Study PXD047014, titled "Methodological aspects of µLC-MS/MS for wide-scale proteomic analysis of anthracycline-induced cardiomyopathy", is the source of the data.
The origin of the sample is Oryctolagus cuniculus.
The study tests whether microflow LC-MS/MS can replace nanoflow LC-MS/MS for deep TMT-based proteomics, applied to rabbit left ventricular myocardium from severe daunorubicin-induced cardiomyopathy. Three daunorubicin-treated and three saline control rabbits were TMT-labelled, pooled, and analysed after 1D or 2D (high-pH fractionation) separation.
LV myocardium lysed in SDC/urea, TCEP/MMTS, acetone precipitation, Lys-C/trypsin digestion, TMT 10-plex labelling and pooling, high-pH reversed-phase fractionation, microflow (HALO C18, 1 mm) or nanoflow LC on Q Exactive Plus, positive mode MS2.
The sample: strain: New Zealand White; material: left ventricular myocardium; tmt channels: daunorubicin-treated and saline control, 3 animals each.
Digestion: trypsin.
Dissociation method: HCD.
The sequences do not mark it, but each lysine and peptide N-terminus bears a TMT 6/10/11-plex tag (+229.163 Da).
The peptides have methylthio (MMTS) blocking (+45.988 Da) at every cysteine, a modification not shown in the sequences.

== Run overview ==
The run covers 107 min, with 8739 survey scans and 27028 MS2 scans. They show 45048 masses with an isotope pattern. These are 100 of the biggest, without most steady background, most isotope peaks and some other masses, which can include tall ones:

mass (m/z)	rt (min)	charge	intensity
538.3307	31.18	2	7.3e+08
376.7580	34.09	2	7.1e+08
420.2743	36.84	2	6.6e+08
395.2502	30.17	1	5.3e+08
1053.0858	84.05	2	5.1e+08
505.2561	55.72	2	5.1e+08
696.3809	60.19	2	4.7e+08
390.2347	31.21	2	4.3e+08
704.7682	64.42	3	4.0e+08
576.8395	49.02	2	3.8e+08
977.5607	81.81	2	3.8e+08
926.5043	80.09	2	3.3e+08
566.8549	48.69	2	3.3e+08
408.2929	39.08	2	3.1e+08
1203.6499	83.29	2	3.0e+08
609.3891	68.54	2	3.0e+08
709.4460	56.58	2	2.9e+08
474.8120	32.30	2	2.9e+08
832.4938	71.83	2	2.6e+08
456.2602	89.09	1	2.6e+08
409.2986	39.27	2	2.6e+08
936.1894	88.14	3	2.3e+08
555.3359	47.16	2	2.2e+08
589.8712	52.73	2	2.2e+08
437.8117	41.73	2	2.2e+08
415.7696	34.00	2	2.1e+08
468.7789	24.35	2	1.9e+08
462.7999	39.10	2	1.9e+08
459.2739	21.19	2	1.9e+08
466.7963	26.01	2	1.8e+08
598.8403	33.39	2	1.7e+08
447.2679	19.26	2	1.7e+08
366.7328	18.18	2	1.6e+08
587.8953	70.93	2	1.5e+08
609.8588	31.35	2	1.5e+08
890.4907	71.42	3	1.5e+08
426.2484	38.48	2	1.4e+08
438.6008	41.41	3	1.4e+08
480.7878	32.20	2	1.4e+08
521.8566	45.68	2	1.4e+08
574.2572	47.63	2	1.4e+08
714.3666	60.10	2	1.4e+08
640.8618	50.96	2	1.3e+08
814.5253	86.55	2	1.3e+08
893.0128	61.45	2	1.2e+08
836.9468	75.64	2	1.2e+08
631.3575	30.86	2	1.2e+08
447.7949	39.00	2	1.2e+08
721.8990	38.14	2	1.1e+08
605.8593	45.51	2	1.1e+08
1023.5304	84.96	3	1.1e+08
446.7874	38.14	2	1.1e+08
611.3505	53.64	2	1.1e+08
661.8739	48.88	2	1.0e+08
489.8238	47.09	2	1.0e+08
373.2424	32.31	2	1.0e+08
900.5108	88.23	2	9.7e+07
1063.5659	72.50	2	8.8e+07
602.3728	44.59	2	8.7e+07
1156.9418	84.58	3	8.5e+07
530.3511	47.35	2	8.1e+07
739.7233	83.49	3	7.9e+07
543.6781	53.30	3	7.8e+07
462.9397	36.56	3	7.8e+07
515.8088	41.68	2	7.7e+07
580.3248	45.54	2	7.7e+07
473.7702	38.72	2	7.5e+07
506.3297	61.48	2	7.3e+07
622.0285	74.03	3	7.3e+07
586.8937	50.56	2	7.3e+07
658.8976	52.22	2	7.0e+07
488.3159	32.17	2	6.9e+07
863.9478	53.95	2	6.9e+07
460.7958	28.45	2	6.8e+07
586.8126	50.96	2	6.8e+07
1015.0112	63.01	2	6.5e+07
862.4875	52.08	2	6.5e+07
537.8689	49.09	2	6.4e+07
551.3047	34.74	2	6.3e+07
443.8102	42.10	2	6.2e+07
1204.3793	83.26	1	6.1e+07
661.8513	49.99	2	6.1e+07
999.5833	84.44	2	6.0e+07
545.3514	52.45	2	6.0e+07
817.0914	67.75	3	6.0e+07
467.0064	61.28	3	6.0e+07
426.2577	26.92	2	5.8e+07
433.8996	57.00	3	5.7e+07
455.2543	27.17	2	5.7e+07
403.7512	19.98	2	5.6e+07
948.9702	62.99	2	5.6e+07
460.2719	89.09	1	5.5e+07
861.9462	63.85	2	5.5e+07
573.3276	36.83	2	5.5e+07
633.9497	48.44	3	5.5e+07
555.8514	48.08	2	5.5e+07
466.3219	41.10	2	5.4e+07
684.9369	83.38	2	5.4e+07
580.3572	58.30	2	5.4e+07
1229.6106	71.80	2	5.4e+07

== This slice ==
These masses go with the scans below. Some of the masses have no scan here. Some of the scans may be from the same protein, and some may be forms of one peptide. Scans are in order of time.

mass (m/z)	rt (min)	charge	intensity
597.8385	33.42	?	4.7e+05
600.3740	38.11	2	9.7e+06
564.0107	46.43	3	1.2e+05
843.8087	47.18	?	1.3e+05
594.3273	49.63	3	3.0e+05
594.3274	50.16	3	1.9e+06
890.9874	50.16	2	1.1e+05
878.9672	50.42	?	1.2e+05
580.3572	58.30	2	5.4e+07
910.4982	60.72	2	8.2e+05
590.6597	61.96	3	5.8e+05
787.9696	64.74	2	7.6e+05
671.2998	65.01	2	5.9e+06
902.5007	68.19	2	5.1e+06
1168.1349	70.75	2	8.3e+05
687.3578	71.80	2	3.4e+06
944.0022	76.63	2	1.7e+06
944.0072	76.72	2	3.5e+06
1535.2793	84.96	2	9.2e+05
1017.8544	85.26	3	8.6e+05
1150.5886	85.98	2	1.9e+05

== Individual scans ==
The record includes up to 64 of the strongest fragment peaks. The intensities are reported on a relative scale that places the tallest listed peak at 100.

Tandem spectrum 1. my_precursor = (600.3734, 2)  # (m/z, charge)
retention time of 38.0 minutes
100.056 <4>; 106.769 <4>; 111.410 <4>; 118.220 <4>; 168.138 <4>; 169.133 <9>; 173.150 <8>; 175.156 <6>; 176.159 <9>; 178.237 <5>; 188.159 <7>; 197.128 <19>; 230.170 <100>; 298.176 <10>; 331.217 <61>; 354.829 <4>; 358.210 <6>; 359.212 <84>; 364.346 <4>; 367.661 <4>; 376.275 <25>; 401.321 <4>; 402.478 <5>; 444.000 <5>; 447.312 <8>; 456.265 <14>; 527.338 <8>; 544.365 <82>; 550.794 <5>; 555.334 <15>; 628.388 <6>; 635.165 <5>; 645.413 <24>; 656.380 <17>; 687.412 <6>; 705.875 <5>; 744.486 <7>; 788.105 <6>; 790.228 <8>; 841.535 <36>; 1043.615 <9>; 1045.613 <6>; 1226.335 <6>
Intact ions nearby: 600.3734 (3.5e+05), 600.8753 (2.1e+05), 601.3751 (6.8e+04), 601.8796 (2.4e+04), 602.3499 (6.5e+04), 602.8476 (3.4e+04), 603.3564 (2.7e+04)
Peak labels:
| m/z | ion |
|---|---|
| 376.28 | y1 +K |
| 447.31 | y2 +A |
| 544.37 | y3 +P |
| 645.41 | y4 +T |
| 744.49 | y5 +V |
| 841.54 | y6 +P |
| 359.21 | b1 +E |
| 456.27 | b2 +P |
| 555.33 | b3 +V |
| 656.38 | b4 +T |
| 628.39 | y4-NH3 |
| 331.22 | a1 |
| 527.34 | a3 |
| 169.13 | internal PV-CO |
| 197.13 | internal PV |
| 298.18 | internal PVT |
| 230.17 | tag ion |
Leading candidate: EPVTPAK - confident
Source protein: Calpastatin (CAST, P08855)

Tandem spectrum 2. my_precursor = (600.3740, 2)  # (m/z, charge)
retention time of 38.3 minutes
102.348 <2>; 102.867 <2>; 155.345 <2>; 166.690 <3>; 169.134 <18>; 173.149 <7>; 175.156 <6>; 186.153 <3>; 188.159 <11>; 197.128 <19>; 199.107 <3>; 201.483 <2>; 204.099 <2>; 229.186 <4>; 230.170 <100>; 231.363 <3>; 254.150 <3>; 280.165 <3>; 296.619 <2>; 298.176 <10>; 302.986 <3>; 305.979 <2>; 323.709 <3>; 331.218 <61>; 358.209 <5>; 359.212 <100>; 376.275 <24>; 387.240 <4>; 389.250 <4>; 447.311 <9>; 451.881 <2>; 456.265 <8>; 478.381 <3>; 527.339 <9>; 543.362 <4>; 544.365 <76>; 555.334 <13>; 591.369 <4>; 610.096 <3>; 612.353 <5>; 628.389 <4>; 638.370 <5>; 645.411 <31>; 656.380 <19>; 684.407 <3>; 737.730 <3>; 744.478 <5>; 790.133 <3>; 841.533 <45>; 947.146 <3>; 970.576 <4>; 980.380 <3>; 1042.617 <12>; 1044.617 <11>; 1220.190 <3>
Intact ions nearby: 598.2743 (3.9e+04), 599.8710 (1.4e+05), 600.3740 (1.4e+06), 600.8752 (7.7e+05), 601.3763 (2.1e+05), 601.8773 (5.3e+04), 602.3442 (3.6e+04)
Same precursor as scan 1 and at about the same time. Recurring here: that scan's b3, b4, y1, y2, y3, y4, y5 and y6.
Peak labels:
| m/z | ion |
|---|---|
| 376.28 | y1 +K |
| 447.31 | y2 +A |
| 544.37 | y3 +P |
| 645.41 | y4 +T |
| 744.48 | y5 +V |
| 841.53 | y6 +P |
| 359.21 | b1 +E |
| 456.27 | b2 +P |
| 555.33 | b3 +V |
| 656.38 | b4 +T |
| 628.39 | y4-NH3 |
| 638.37 | b4-H2O |
| 331.22 | a1 |
| 527.34 | a3 |
| 591.37 | p-H2O^2 |
| 169.13 | internal PV-CO |
| 197.13 | internal PV |
| 199.11 | internal TP |
| 280.17 | internal PVT-H2O |
| 298.18 | internal PVT |
| 230.17 | tag ion |
Leading candidate: EPVTPAK - confident
Source protein: Calpastatin (CAST, P08855)

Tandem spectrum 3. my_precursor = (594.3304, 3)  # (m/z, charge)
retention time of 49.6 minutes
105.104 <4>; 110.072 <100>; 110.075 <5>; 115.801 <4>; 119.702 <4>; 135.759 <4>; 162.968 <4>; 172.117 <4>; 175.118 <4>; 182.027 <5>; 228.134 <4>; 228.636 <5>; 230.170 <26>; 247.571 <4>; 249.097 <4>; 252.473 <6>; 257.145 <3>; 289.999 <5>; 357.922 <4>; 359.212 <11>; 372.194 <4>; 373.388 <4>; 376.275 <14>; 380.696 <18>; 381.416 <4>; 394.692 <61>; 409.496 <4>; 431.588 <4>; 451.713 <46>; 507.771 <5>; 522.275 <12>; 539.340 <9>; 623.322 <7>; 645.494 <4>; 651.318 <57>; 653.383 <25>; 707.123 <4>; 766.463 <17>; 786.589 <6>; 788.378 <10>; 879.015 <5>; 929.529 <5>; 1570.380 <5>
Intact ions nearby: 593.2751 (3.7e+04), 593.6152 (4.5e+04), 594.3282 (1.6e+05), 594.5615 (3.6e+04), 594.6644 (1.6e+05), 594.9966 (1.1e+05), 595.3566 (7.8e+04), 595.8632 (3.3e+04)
Peak labels:
| m/z | ion |
|---|---|
| 376.28 | y1 +K |
| 539.34 | y2 +Y |
| 653.38 | y3 +N |
| 766.46 | y4 +I |
| 359.21 | b1 +Q(+0.98) |
| 522.28 | b2 +Y |
| 651.32 | b3 +E |
| 788.38 | b4 +H |
| 394.69 | b4^2 |
| 451.71 | b5^2 +N |
| 623.32 | a3 |
| 228.13 | internal NI |
| 110.07 | immonium H |
| 230.17 | tag ion |
Leading candidate: Q(+0.98)YEHNIINYK - fairly confident
Source protein: F-actin cross-linking protein (ACTN2, G1TEM1)

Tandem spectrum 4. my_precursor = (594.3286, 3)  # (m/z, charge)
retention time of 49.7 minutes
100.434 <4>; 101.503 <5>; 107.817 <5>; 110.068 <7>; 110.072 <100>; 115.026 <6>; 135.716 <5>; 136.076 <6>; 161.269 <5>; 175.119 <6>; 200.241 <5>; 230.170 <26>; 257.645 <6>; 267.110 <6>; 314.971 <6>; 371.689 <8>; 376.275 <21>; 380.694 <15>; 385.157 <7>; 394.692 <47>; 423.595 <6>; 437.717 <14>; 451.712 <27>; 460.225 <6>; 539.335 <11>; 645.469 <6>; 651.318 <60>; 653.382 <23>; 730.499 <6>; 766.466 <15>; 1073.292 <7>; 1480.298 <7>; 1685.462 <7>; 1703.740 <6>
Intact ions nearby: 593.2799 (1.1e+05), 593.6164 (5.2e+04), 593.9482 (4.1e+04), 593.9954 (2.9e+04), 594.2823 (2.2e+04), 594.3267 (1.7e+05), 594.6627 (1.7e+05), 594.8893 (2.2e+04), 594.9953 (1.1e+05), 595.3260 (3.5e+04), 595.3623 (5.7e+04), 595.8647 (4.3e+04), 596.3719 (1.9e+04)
Same precursor as scan 3 and at about the same time. Recurring here: that scan's b3, b4^2, b5^2, y1, y2, y3 and y4.
Peak labels:
| m/z | ion |
|---|---|
| 376.28 | y1 +K |
| 539.34 | y2 +Y |
| 653.38 | y3 +N |
| 766.47 | y4 +I |
| 651.32 | b3 +Q(+0.98)YE |
| 394.69 | b4^2 +H |
| 451.71 | b5^2 +N |
| 267.11 | internal EH |
| 110.07 | immonium H |
| 136.08 | immonium Y |
| 230.17 | tag ion |
Leading candidate: Q(+0.98)YEHNIINYK - fairly confident
Source protein: F-actin cross-linking protein (ACTN2, G1TEM1)

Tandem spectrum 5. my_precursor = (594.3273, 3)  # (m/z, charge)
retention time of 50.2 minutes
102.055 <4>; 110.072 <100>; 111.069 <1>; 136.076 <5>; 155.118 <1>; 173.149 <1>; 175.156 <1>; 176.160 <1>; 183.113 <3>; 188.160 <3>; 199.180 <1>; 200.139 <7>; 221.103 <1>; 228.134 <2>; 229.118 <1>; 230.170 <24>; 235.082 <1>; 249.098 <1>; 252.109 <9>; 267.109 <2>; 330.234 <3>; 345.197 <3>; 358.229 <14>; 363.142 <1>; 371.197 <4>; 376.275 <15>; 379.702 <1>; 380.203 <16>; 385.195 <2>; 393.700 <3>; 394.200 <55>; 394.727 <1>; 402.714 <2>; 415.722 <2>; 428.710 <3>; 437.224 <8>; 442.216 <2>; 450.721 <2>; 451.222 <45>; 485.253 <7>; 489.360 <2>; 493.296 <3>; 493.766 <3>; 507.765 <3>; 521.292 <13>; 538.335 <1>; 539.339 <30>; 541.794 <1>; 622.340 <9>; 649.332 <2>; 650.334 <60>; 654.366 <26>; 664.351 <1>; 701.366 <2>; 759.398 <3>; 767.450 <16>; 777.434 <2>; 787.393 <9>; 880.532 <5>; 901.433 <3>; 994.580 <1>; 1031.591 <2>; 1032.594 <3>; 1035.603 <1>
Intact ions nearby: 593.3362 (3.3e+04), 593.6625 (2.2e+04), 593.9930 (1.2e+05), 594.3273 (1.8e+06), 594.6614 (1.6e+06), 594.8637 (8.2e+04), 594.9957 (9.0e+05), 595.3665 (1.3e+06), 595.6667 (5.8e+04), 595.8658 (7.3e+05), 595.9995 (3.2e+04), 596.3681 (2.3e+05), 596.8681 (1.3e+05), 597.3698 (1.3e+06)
Peak labels:
| m/z | ion |
|---|---|
| 376.28 | y1 +K |
| 539.34 | y2 +Y |
| 654.37 | y3 +N(+0.98) |
| 767.45 | y4 +I |
| 880.53 | y5 +I |
| 994.58 | y6 +N |
| 358.23 | b1 +Q |
| 521.29 | b2 +Y |
| 650.33 | b3 +E |
| 787.39 | b4 +H |
| 394.20 | b4^2 |
| 901.43 | b5 +N |
| 451.22 | b5^2 |
| 507.77 | b6^2 +I |
| 385.20 | b4-H2O^2 |
| 442.22 | b5-H2O^2 |
| 330.23 | a1 |
| 493.30 | a2 |
| 622.34 | a3 |
| 759.40 | a4 |
| 200.14 | internal NI-CO |
| 228.13 | internal NI |
| 229.12 | internal IN(+0.98) |
| 249.10 | internal EH-H2O |
| 252.11 | internal HN |
| 267.11 | internal EH |
| 102.06 | immonium E |
| 110.07 | immonium H |
| 136.08 | immonium Y |
| 230.17 | tag ion |
Leading candidate: QYEHNIIN(+0.98)YK - confident
Source protein: F-actin cross-linking protein (ACTN2, G1TEM1)

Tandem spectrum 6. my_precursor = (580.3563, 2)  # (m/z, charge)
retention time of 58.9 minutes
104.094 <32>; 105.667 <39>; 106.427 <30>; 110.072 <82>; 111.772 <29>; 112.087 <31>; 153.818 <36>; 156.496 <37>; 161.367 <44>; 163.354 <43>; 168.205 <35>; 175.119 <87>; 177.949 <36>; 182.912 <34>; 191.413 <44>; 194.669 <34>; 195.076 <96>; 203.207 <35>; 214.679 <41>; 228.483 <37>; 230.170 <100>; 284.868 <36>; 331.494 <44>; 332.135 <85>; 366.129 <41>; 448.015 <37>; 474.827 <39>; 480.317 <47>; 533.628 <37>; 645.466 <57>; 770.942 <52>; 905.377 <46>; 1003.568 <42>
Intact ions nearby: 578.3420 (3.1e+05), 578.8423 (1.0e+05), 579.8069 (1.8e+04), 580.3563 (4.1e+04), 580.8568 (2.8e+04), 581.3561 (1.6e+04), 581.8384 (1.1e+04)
Peak labels: none
Leading candidate: no peptide assigned

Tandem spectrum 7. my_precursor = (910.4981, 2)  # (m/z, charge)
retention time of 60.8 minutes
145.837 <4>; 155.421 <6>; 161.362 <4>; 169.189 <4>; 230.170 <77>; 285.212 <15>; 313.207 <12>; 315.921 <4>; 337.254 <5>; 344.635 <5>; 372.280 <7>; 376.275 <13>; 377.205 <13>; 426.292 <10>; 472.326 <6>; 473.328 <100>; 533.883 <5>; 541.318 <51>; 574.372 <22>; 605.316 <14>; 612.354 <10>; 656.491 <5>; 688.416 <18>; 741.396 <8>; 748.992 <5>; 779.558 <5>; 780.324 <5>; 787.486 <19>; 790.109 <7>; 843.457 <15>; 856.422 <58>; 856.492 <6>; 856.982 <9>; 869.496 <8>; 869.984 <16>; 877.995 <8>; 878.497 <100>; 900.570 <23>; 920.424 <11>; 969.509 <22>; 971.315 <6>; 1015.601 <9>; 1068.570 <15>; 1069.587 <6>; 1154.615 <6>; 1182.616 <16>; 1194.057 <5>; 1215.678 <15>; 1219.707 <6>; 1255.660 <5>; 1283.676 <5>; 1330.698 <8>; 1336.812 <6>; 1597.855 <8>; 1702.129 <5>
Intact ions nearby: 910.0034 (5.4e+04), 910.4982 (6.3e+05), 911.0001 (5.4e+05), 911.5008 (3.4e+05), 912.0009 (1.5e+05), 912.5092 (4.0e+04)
Peak labels:
| m/z | ion |
|---|---|
| 376.28 | y1 +K |
| 473.33 | y2 +P |
| 574.37 | y3 +T |
| 688.42 | y4 +N |
| 787.49 | y5 +V |
| 900.57 | y6 +I |
| 1015.60 | y7 +D |
| 1215.68 | y9 +AE |
| 1330.70 | y10 +D |
| 377.21 | b1 +M(+15.99) |
| 605.32 | b3 +LD |
| 920.42 | b6 +AED |
| 426.29 | b2-CH4SO |
| 541.32 | b3-CH4SO |
| 612.35 | b4-CH4SO |
| 741.40 | b5-CH4SO |
| 856.42 | b6-CH4SO |
| 969.51 | b7-CH4SO |
| 1068.57 | b8-CH4SO |
| 1182.62 | b9-CH4SO |
| 878.50 | p-CH4SO^2 |
| 230.17 | tag ion |
Leading candidate: M(+15.99)LDAEDIVNTPK - confident
Source protein: F-actin cross-linking protein (ACTN2, G1TEM1)

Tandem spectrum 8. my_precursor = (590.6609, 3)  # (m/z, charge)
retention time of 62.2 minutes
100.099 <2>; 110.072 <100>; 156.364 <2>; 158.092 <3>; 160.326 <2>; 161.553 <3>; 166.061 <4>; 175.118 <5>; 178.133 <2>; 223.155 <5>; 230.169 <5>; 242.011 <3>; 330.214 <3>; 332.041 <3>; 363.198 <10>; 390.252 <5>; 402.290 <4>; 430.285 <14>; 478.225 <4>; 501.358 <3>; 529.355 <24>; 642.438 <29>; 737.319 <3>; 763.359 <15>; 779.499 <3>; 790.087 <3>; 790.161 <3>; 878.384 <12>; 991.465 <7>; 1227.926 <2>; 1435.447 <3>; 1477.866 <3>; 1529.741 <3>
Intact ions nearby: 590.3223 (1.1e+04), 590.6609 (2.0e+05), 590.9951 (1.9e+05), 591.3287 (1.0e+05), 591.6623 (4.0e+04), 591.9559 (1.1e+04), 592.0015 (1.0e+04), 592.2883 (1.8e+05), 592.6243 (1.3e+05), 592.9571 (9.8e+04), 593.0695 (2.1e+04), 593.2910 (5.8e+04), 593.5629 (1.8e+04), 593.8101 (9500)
Peak labels:
| m/z | ion |
|---|---|
| 175.12 | y1 +R |
| 363.20 | y3 +TS |
| 478.23 | y4 +D |
| 763.36 | y7 +GLD |
| 878.38 | y8 +D |
| 991.47 | y9 +I |
| 430.29 | b2 +TV |
| 529.36 | b3 +V |
| 642.44 | b4 +L |
| 779.50 | b5 +H |
| 390.25 | b5^2 |
| 158.09 | y1-NH3 |
| 402.29 | a2 |
| 501.36 | a3 |
| 110.07 | immonium H |
| 230.17 | tag ion |
Leading candidate: TVVLHIDGLDDTSR - confident
Source protein: Armadillo repeat-containing protein 1 (ARMC1, G1SD77)

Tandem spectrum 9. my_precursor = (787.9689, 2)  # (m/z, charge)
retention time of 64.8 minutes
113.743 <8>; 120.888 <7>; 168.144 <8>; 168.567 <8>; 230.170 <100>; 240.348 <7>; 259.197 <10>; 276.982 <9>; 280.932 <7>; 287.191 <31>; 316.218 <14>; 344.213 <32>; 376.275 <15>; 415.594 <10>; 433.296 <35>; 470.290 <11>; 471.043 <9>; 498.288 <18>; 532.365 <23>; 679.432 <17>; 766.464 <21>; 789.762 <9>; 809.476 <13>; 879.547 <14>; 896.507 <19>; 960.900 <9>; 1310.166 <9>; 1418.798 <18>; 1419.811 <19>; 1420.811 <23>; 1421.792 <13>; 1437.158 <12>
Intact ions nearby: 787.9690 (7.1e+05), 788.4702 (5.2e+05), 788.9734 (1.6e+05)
Peak labels:
| m/z | ion |
|---|---|
| 376.28 | y1 +K |
| 433.30 | y2 +G |
| 532.37 | y3 +V |
| 679.43 | y4 +F |
| 766.46 | y5 +S |
| 879.55 | y6 +L |
| 287.19 | b1 +G |
| 344.21 | b2 +G |
| 498.29 | b4 +PG |
| 809.48 | b7 +PTL |
| 896.51 | b8 +S |
| 259.20 | a1 |
| 316.22 | a2 |
| 470.29 | a4 |
| 230.17 | tag ion |
Leading candidate: GGPGPTLSFVGK - confident
Source protein: Telomerase RNA component interacting RNase (TRIR, G1SUT5)

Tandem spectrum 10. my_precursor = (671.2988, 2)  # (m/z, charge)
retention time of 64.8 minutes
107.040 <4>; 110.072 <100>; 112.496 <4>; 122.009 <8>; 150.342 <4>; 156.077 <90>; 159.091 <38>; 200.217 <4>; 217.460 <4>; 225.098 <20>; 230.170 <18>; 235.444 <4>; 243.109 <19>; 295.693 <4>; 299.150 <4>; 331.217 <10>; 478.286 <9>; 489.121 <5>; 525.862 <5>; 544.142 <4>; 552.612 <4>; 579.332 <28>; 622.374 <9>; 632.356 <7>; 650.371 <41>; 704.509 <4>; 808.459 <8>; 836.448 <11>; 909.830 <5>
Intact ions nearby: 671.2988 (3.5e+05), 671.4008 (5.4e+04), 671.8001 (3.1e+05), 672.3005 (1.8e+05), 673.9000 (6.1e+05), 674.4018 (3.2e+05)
Peak labels:
| m/z | ion |
|---|---|
| 156.08 | y1 +H |
| 243.11 | y2 +S |
| 331.22 | b1 +T |
| 478.29 | b2 +F |
| 579.33 | b3 +T |
| 650.37 | b4 +A |
| 836.45 | b5 +W |
| 225.10 | y2-H2O |
| 489.12 | y4-NH3 |
| 632.36 | b4-H2O |
| 622.37 | a4 |
| 808.46 | a5 |
| 110.07 | immonium H |
| 159.09 | immonium W |
| 230.17 | tag ion |
Leading candidate: TFTAWCNSH - confident
Source protein: F-actin cross-linking protein (ACTN2, G1TEM1)

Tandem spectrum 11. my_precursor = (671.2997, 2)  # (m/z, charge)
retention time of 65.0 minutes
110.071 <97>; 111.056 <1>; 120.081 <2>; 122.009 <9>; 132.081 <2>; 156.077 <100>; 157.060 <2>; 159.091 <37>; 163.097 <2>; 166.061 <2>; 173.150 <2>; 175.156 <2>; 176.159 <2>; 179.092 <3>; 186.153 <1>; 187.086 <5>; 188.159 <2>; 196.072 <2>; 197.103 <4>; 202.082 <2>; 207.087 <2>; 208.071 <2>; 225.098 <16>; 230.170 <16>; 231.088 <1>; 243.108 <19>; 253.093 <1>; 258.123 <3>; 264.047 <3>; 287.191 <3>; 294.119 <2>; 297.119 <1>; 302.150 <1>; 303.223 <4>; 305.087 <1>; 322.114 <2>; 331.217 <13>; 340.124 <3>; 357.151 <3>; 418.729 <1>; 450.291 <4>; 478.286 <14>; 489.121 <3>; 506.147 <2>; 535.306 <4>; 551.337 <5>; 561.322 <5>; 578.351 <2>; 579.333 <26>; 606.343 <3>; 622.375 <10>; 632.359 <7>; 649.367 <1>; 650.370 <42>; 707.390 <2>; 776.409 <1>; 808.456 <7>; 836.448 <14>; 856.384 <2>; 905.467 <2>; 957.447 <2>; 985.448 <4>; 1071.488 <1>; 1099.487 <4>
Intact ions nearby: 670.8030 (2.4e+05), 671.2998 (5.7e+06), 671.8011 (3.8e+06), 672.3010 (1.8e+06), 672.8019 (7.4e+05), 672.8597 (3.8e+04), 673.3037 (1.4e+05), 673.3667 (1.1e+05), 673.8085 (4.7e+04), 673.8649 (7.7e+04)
The same precursor as scan 10 and at about the same time. Shared peaks include scan 10's b1, b2, b3, b4, b5, y1 and y2.
Peak labels:
| m/z | ion |
|---|---|
| 156.08 | y1 +H |
| 243.11 | y2 +S |
| 357.15 | y3 +N |
| 506.15 | y4 +C |
| 331.22 | b1 +T |
| 478.29 | b2 +F |
| 579.33 | b3 +T |
| 650.37 | b4 +A |
| 836.45 | b5 +W |
| 985.45 | b6 +C |
| 1099.49 | b7 +N |
| 225.10 | y2-H2O |
| 340.12 | y3-NH3 |
| 489.12 | y4-NH3 |
| 561.32 | b3-H2O |
| 632.36 | b4-H2O |
| 303.22 | a1 |
| 450.29 | a2 |
| 551.34 | a3 |
| 622.38 | a4 |
| 808.46 | a5 |
| 957.45 | a6 |
| 1071.49 | a7 |
| 202.08 | internal NS |
| 258.12 | internal AW |
| 264.05 | internal CN |
| 110.07 | immonium H |
| 120.08 | immonium F |
| 159.09 | immonium W |
| 230.17 | tag ion |
Leading candidate: TFTAWCNSH - confident
Source protein: F-actin cross-linking protein (ACTN2, G1TEM1)

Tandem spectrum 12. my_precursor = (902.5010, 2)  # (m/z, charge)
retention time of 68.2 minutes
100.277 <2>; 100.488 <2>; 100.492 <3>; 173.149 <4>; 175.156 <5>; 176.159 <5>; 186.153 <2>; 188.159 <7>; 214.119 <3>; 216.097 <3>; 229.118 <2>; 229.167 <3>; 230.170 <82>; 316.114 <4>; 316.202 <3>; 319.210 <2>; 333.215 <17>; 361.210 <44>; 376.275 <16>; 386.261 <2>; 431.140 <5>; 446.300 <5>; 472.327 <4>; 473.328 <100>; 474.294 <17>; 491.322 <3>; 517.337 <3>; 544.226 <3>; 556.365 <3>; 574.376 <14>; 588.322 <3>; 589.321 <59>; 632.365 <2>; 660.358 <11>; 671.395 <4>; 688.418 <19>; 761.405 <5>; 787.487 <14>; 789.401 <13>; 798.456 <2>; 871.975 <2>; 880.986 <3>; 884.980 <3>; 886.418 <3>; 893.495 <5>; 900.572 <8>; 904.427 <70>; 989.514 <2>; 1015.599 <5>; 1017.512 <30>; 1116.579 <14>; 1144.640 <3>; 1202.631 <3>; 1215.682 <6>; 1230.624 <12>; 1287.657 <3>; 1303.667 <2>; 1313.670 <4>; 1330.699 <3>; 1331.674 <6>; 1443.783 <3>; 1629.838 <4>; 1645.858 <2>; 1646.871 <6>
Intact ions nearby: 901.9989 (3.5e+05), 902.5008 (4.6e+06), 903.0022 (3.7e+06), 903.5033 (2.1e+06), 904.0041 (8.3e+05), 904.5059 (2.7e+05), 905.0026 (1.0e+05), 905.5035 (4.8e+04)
Relative to scan 7, the neutral mass is about 15.99 Da lighter. The peaks in common include scan 7's y2, y3, y4, y5, y6, y7, y9 and y10. Moved by the same mass: scan 7's b1 to 361.21, b3 to 589.32, b6 to 904.43.
Peak labels:
| m/z | ion |
|---|---|
| 376.28 | y1 +K |
| 473.33 | y2 +P |
| 574.38 | y3 +T |
| 688.42 | y4 +N |
| 787.49 | y5 +V |
| 900.57 | y6 +I |
| 1015.60 | y7 +D |
| 1144.64 | y8 +E |
| 1215.68 | y9 +A |
| 1330.70 | y10 +D |
| 1443.78 | y11 +L |
| 361.21 | b1 +M |
| 474.29 | b2 +L |
| 589.32 | b3 +D |
| 660.36 | b4 +A |
| 789.40 | b5 +E |
| 904.43 | b6 +D |
| 1017.51 | b7 +I |
| 1116.58 | b8 +V |
| 1230.62 | b9 +N |
| 1331.67 | b10 +T |
| 556.37 | y3-H2O |
| 671.40 | y4-NH3 |
| 886.42 | b6-H2O |
| 1313.67 | b10-H2O |
| 333.22 | a1 |
| 446.30 | a2 |
| 632.37 | a4 |
| 761.41 | a5 |
| 989.51 | a7 |
| 1202.63 | a9 |
| 1303.67 | a10 |
| 893.50 | p-H2O^2 |
| 214.12 | internal VN |
| 216.10 | internal NT |
| 229.12 | internal LD |
| 316.11 | internal DAE |
| 431.14 | internal DAED |
| 230.17 | tag ion |
Leading candidate: MLDAEDIVNTPK - confident
Source protein: F-actin cross-linking protein (ACTN2, G1TEM1)

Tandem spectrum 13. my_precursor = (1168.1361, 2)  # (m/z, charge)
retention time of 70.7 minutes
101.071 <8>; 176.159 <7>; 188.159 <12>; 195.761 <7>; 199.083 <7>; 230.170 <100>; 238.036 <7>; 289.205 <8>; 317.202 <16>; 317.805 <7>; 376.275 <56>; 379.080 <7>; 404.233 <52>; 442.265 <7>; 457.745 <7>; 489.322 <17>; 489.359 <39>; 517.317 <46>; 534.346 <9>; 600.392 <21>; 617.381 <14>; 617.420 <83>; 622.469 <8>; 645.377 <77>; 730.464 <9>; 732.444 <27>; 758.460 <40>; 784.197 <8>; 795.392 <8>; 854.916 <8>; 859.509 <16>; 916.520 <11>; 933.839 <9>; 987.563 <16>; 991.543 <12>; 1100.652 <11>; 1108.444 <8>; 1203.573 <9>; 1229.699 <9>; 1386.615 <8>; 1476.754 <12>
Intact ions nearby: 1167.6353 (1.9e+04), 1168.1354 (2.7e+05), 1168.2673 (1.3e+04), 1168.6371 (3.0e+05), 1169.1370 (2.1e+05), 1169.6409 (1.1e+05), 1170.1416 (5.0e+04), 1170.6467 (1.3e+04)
Peak labels:
| m/z | ion |
|---|---|
| 376.28 | y1 +K |
| 489.36 | y2 +L |
| 617.42 | y3 +Q |
| 732.44 | y4 +N(+0.98) |
| 991.54 | y6 +QM |
| 1476.75 | y11 |
| 317.20 | b1 +S |
| 404.23 | b2 +S |
| 517.32 | b3 +I |
| 645.38 | b4 +Q |
| 758.46 | b5 +I |
| 859.51 | b6 +T |
| 916.52 | b7 +G |
| 987.56 | b8 +A |
| 1100.65 | b9 +L |
| 1229.70 | b10 +E |
| 600.39 | y3-NH3 |
| 289.21 | a1 |
| 489.32 | a3 |
| 617.38 | a4 |
| 730.46 | a5 |
| 442.27 | internal SIQI |
| 101.07 | immonium Q |
| 230.17 | tag ion |
Leading candidate: SSIQITGALEDQMN(+0.98)QLK - confident
Source protein: F-actin cross-linking protein (ACTN2, G1TEM1)

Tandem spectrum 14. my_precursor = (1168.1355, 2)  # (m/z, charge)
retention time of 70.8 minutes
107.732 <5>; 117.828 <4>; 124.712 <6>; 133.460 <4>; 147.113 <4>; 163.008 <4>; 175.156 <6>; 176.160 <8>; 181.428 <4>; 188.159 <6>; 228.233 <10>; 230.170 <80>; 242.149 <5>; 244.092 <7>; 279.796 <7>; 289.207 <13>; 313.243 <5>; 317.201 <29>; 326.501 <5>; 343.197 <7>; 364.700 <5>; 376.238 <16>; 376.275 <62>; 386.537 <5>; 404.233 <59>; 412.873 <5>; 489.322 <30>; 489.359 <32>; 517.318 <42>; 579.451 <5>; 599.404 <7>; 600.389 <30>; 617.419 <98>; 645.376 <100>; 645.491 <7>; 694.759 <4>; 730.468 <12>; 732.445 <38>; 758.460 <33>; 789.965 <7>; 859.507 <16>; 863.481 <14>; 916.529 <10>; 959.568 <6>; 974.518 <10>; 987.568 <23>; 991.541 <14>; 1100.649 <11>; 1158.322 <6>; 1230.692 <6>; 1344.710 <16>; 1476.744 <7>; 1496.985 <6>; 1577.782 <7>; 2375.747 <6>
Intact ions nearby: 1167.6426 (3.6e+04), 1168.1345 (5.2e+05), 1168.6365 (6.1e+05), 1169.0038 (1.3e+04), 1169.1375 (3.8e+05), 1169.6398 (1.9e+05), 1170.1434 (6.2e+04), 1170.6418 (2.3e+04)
The same precursor as scan 13 and at about the same time. Recurring here: that scan's b8, b9, y1, y2, y3, y4, y6 and y11.
Peak labels:
| m/z | ion |
|---|---|
| 376.28 | y1 +K |
| 489.36 | y2 +L |
| 617.42 | y3 +Q |
| 732.45 | y4 +N(+0.98) |
| 863.48 | y5 +M |
| 991.54 | y6 +Q |
| 1476.74 | y11 |
| 317.20 | b1 +S |
| 404.23 | b2 +S |
| 517.32 | b3 +I |
| 645.38 | b4 +Q |
| 758.46 | b5 +I |
| 859.51 | b6 +T |
| 916.53 | b7 +G |
| 987.57 | b8 +A |
| 1100.65 | b9 +L |
| 1344.71 | b11 +ED |
| 599.40 | y3-H2O |
| 600.39 | y3-NH3 |
| 974.52 | y6-NH3 |
| 289.21 | a1 |
| 376.24 | a2 |
| 489.32 | a3 |
| 730.47 | a5 |
| 959.57 | a8 |
| 242.15 | internal IQ |
| 244.09 | internal DQ |
| 343.20 | internal QIT |
| 230.17 | tag ion |
Leading candidate: SSIQITGALEDQMN(+0.98)QLK - confident
Source protein: F-actin cross-linking protein (ACTN2, G1TEM1)

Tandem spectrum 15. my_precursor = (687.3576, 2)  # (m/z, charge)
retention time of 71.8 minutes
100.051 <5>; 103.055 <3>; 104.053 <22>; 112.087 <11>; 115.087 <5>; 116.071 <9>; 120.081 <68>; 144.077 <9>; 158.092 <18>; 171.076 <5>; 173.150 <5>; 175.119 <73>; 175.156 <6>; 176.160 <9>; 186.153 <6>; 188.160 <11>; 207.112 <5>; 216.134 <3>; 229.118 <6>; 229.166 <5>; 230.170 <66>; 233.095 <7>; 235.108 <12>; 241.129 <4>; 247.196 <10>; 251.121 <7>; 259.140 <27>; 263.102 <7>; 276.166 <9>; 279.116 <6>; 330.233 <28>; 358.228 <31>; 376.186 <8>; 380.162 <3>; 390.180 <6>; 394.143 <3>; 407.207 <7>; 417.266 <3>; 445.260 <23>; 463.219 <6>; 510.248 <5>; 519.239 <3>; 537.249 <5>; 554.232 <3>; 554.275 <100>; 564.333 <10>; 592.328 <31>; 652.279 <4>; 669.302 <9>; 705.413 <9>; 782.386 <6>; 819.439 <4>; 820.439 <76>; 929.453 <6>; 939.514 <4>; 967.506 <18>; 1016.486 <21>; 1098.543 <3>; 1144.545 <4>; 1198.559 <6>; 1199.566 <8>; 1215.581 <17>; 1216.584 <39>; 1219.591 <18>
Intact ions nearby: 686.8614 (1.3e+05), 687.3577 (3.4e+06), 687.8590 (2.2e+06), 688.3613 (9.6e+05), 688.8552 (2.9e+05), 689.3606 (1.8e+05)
Peak labels:
| m/z | ion |
|---|---|
| 175.12 | y1 +R |
| 276.17 | y2 +T |
| 407.21 | y3 +M |
| 554.28 | y4 +F |
| 669.30 | y5 +D |
| 782.39 | y6 +I |
| 929.45 | y7 +F |
| 1016.49 | y8 +S |
| 358.23 | b1 +Q |
| 445.26 | b2 +S |
| 592.33 | b3 +F |
| 705.41 | b4 +I |
| 820.44 | b5 +D |
| 967.51 | b6 +F |
| 1098.54 | b7 +M |
| 158.09 | y1-NH3 |
| 259.14 | y2-NH3 |
| 390.18 | y3-NH3 |
| 537.25 | y4-NH3 |
| 652.28 | y5-NH3 |
| 330.23 | a1 |
| 417.27 | a2 |
| 564.33 | a3 |
| 939.51 | a6 |
| 207.11 | internal SF-CO |
| 229.12 | internal ID |
| 233.10 | internal MT |
| 235.11 | internal SF |
| 251.12 | internal FM-CO |
| 263.10 | internal DF |
| 279.12 | internal FM |
| 376.19 | internal FID |
| 380.16 | internal FMT |
| 394.14 | internal DFM |
| 463.22 | internal SFID |
| 104.05 | immonium M |
| 112.09 | immonium R-NH3 |
| 120.08 | immonium F |
| 230.17 | tag ion |
Leading candidate: QSFIDFMTR - confident
Source protein: F-actin cross-linking protein (ACTN2, G1TEM1)

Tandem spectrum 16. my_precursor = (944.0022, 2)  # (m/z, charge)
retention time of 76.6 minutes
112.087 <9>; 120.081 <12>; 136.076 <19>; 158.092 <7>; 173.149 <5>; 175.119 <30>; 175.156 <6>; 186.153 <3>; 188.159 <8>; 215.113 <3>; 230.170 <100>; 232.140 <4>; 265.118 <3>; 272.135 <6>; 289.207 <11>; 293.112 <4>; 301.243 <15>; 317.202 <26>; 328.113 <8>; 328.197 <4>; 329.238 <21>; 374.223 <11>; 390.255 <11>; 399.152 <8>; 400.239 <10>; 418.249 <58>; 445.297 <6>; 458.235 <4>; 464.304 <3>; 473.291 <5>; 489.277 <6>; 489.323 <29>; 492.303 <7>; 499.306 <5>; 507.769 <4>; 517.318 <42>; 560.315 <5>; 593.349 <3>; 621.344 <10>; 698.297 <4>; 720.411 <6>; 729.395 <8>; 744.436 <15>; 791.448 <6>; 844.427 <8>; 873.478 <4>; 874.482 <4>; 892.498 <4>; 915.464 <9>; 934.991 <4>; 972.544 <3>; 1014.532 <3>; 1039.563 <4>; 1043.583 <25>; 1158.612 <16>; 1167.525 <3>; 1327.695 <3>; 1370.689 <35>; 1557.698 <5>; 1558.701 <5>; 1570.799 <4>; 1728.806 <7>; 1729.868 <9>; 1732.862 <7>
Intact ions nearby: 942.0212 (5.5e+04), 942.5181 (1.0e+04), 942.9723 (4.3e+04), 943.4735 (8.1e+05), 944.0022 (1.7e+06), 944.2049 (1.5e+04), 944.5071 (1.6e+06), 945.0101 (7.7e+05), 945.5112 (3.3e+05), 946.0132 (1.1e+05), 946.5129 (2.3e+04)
Peak labels:
| m/z | ion |
|---|---|
| 175.12 | y1 +R |
| 232.14 | y2 +G |
| 489.28 | y5 +GSL |
| 560.32 | y6 +A |
| 744.44 | y8 +AL |
| 873.48 | y9 +E |
| 972.54 | y10 +V |
| 1043.58 | y11 +A |
| 1158.61 | y12 +D |
| 1370.69 | y14 +PD |
| 1570.80 | y16 +TV |
| 317.20 | b1 +S |
| 418.25 | b2 +T |
| 517.32 | b3 +V |
| 729.40 | b5 +PD |
| 844.43 | b6 +D |
| 915.46 | b7 +A |
| 1014.53 | b8 +V |
| 1327.70 | b11 +EAL |
| 158.09 | y1-NH3 |
| 215.11 | y2-NH3 |
| 328.20 | y3-NH3 |
| 400.24 | b2-H2O |
| 499.31 | b3-H2O |
| 289.21 | a1 |
| 390.26 | a2 |
| 489.32 | a3 |
| 934.99 | p-H2O^2 |
| 328.11 | internal PDD |
| 399.15 | internal PDDA |
| 112.09 | immonium R-NH3 |
| 230.17 | tag ion |
| 874.48 | y9 isotope |
Leading candidate: STVPDDAVEALAGSLGR - confident
Source protein: Calpastatin (CAST, P08855)
Probably co-isolated: VYEVATFYTMYNR, 2+, precursor 943.47. Ions: b2 492.30, b3 621.34, b4 720.41, b5 791.45, b6 892.50, b7 1039.56, y12 1557.70

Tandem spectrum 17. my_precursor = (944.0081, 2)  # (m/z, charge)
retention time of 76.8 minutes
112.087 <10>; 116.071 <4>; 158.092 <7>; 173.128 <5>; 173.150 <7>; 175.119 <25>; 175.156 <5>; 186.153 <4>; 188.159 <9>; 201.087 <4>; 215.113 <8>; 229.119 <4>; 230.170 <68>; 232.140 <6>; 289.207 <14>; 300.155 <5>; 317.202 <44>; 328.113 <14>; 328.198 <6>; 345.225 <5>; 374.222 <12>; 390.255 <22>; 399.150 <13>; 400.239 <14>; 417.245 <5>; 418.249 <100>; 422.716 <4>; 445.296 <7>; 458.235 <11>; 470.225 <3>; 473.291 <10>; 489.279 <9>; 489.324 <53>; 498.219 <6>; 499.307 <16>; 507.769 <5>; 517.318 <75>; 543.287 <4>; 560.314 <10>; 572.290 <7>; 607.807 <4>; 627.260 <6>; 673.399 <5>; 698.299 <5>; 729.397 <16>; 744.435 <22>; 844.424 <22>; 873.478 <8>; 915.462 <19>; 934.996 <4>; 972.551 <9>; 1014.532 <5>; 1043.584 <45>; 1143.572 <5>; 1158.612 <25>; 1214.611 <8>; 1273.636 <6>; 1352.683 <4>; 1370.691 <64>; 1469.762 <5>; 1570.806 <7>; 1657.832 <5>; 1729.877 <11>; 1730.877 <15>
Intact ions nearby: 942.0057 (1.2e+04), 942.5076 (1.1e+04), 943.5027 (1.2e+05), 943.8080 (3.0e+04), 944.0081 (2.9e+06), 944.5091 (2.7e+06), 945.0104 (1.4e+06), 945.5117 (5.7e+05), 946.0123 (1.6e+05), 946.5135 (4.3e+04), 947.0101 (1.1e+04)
Same precursor as scan 16 and at about the same time. Recurring here: that scan's y6, y8, y9, y10, y11, y12, y14 and y16.
Peak labels:
| m/z | ion |
|---|---|
| 175.12 | y1 +R |
| 232.14 | y2 +G |
| 345.23 | y3 +L |
| 489.28 | y5 +GS |
| 560.31 | y6 +A |
| 673.40 | y7 +L |
| 744.44 | y8 +A |
| 873.48 | y9 +E |
| 972.55 | y10 +V |
| 1043.58 | y11 +A |
| 1158.61 | y12 +D |
| 1273.64 | y13 +D |
| 1370.69 | y14 +P |
| 1469.76 | y15 +V |
| 1570.81 | y16 +T |
| 317.20 | b1 +S |
| 418.25 | b2 +T |
| 517.32 | b3 +V |
| 729.40 | b5 +PD |
| 844.42 | b6 +D |
| 915.46 | b7 +A |
| 1014.53 | b8 +V |
| 1143.57 | b9 +E |
| 1214.61 | b10 +A |
| 158.09 | y1-NH3 |
| 215.11 | y2-NH3 |
| 328.20 | y3-NH3 |
| 543.29 | y6-NH3 |
| 1352.68 | y14-H2O |
| 400.24 | b2-H2O |
| 499.31 | b3-H2O |
| 289.21 | a1 |
| 390.26 | a2 |
| 489.32 | a3 |
| 935.00 | p-H2O^2 |
| 201.09 | internal EA |
| 229.12 | internal VE |
| 300.16 | internal AVE |
| 328.11 | internal PDD |
| 399.15 | internal PDDA |
| 498.22 | internal PDDAV |
| 627.26 | internal PDDAVE |
| 112.09 | immonium R-NH3 |
| 230.17 | tag ion |
Leading candidate: STVPDDAVEALAGSLGR - confident
Source protein: Calpastatin (CAST, P08855)

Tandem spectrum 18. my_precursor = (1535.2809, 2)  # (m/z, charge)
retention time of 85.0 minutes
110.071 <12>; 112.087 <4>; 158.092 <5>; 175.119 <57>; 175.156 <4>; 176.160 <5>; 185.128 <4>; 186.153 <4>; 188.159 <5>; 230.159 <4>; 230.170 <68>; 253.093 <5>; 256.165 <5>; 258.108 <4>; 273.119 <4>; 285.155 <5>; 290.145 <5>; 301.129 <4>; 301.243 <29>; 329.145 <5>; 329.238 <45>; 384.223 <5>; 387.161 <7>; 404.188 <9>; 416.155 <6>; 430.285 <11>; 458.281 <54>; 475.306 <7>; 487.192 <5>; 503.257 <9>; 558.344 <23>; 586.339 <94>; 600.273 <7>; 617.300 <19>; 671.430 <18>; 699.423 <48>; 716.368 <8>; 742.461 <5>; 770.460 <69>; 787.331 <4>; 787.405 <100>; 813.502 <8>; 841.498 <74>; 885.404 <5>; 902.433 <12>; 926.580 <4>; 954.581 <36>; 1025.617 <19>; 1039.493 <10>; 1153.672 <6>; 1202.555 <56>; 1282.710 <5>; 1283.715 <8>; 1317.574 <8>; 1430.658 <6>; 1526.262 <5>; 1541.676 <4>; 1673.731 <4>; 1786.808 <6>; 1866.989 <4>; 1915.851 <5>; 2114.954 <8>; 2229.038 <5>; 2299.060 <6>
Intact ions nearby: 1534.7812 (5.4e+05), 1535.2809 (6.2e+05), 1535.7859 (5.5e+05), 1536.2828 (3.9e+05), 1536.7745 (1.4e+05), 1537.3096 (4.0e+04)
Peak labels:
| m/z | ion |
|---|---|
| 175.12 | y1 +R |
| 290.15 | y2 +D |
| 404.19 | y3 +N |
| 503.26 | y4 +V |
| 617.30 | y5 +N |
| 716.37 | y6 +V |
| 787.41 | y7 +A |
| 902.43 | y8 +D |
| 1039.49 | y9 +H |
| 1202.56 | y10 +Y |
| 1317.57 | y11 +D |
| 1430.66 | y12 +L |
| 1673.73 | y14 +NE |
| 2114.95 | y18 |
| 329.24 | b1 +V |
| 458.28 | b2 +E |
| 586.34 | b3 +Q |
| 699.42 | b4 +I |
| 770.46 | b5 +A |
| 841.50 | b6 +A |
| 954.58 | b7 +I |
| 1025.62 | b8 +A |
| 1153.67 | b9 +Q |
| 1282.71 | b10 +E |
| 1866.99 | b15 |
| 158.09 | y1-NH3 |
| 273.12 | y2-NH3 |
| 387.16 | y3-NH3 |
| 600.27 | y5-NH3 |
| 885.40 | y8-NH3 |
| 301.24 | a1 |
| 430.29 | a2 |
| 558.34 | a3 |
| 671.43 | a4 |
| 742.46 | a5 |
| 813.50 | a6 |
| 926.58 | a7 |
| 1526.26 | p-NH3^2 |
| 185.13 | internal IA |
| 253.09 | internal HD |
| 256.17 | internal IAA |
| 258.11 | internal EQ |
| 285.16 | internal AVN |
| 301.13 | internal YH |
| 329.15 | internal AQE |
| 384.22 | internal QIAA |
| 416.16 | internal DYH |
| 487.19 | internal YHDA |
| 110.07 | immonium H |
| 112.09 | immonium R-NH3 |
| 230.17 | tag ion |
| 1283.72 | b10 isotope |
Leading candidate: VEQIAAIAQELNELDYHDAVNVNDR at M+1 - confident
Source protein: F-actin cross-linking protein (ACTN2, G1TEM1)

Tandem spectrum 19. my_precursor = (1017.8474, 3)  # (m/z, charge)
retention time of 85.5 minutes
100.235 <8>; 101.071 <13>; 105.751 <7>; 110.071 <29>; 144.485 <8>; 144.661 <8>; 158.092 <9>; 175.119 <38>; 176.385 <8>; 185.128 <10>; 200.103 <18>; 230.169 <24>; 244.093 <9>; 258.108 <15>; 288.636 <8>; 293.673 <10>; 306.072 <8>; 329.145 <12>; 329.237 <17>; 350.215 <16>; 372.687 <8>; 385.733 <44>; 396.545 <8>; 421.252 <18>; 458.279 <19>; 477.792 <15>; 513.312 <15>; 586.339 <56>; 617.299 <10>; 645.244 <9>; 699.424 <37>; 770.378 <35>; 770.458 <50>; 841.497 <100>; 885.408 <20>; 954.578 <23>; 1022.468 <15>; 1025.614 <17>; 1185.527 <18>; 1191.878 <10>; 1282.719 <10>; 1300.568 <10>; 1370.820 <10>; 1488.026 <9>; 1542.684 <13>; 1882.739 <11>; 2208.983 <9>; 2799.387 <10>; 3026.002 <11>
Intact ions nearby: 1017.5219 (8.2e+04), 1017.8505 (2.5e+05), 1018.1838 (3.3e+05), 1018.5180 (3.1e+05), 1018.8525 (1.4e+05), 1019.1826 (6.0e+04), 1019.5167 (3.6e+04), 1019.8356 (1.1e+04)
Peak labels:
| m/z | ion |
|---|---|
| 175.12 | y1 +R |
| 770.38 | y7 |
| 885.41 | y8 +D |
| 1022.47 | y9 +H |
| 1185.53 | y10 +Y |
| 1300.57 | y11 +D |
| 1542.68 | y13 +EL |
| 329.24 | b1 +V |
| 458.28 | b2 +E |
| 586.34 | b3 +Q |
| 699.42 | b4 +I |
| 770.46 | b5 +A |
| 841.50 | b6 +A |
| 954.58 | b7 +I |
| 1025.61 | b8 +A |
| 1282.72 | b10 +QE |
| 158.09 | y1-NH3 |
| 185.13 | internal IA |
| 200.10 | internal AQ |
| 244.09 | internal NE |
| 258.11 | internal EQ |
| 329.15 | internal AQE |
| 101.07 | immonium Q |
| 110.07 | immonium H |
| 230.17 | tag ion |
Leading candidate: VEQIAAIAQELNELDYHDAVN(-17.03)VNDR - doubtful; else VEQIAAIAQELNELDYHDAVNVN(-17.03)DR - doubtful
Positional isomers that this scan does not fully resolve.
Source protein: F-actin cross-linking protein (ACTN2, G1TEM1), if the peptide is right

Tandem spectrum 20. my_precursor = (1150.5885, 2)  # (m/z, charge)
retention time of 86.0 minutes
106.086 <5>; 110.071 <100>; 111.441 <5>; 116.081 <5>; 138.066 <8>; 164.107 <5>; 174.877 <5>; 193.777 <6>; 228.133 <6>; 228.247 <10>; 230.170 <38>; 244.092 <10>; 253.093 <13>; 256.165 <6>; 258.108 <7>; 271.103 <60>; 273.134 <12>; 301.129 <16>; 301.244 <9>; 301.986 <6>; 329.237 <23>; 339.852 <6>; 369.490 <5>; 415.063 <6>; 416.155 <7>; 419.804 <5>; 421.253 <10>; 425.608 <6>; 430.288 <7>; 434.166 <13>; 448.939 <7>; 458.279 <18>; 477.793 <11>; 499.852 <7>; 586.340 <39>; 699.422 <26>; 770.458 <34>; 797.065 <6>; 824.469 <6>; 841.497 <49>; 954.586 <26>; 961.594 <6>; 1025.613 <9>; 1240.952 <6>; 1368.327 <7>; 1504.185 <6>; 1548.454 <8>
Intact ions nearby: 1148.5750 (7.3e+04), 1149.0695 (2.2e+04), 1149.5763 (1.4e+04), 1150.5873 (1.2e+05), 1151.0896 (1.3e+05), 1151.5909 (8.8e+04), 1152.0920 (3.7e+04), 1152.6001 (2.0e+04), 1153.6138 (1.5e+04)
Peak labels:
| m/z | ion |
|---|---|
| 271.10 | y2 +HD |
| 434.17 | y3 +Y |
| 329.24 | b1 +V |
| 458.28 | b2 +E |
| 586.34 | b3 +Q |
| 699.42 | b4 +I |
| 770.46 | b5 +A |
| 841.50 | b6 +A |
| 954.59 | b7 +I |
| 1025.61 | b8 +A |
| 253.09 | y2-H2O |
| 416.16 | y3-H2O |
| 824.47 | b6-NH3 |
| 301.24 | a1 |
| 430.29 | a2 |
| 228.13 | internal LN |
| 244.09 | internal NE |
| 256.17 | internal IAA |
| 258.11 | internal EQ |
| 273.13 | internal YH-CO |
| 301.13 | internal YH |
| 110.07 | immonium H |
| 230.17 | tag ion |
Leading candidate: VEQIAAIAQELNELDYHD - confident
Source protein: F-actin cross-linking protein (ACTN2, G1TEM1)

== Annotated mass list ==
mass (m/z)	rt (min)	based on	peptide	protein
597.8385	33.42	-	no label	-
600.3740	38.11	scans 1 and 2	EPVTPAK	CAST
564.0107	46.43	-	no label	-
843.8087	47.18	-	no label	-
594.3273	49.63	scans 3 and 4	Q(+0.98)YEHNIINYK	ACTN2
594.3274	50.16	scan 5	QYEHNIIN(+0.98)YK	ACTN2
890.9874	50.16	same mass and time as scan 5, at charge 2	QYEHNIIN(+0.98)YK	ACTN2
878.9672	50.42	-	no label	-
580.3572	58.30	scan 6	no label	-
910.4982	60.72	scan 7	M(+15.99)LDAEDIVNTPK	ACTN2
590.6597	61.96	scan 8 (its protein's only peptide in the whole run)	TVVLHIDGLDDTSR	ARMC1 (rests on one peptide)
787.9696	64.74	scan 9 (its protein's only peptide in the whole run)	GGPGPTLSFVGK	TRIR (rests on one peptide)
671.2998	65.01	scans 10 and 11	TFTAWCNSH	ACTN2
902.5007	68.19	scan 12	MLDAEDIVNTPK	ACTN2
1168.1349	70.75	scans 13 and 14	SSIQITGALEDQMN(+0.98)QLK	ACTN2
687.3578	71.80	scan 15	QSFIDFMTR	ACTN2
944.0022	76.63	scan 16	STVPDDAVEALAGSLGR	CAST
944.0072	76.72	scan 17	STVPDDAVEALAGSLGR	CAST
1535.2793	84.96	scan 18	VEQIAAIAQELNELDYHDAVNVNDR at M+1	ACTN2
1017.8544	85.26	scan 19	VEQIAAIAQELNELDYHDAVN(-17.03)VNDR (only a guess)	ACTN2, if the peptide is right
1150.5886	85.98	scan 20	VEQIAAIAQELNELDYHD	ACTN2

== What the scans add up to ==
- Scans 1, 2, 16 and 17: 2 peptides of Calpastatin (CAST, P08855). These scans cover residues 88-94 and 431-447 of its 718 residues.
- Scans 3, 4, 5, 7, 10, 11, 12, 13, 14, 15, 18 and 20: 7 peptides of F-actin cross-linking protein (ACTN2, G1TEM1). These scans cover residues 43-51, 228-239, 457-481, 662-688 and 811-819 of its 893 residues. Scan 19 may belong here too.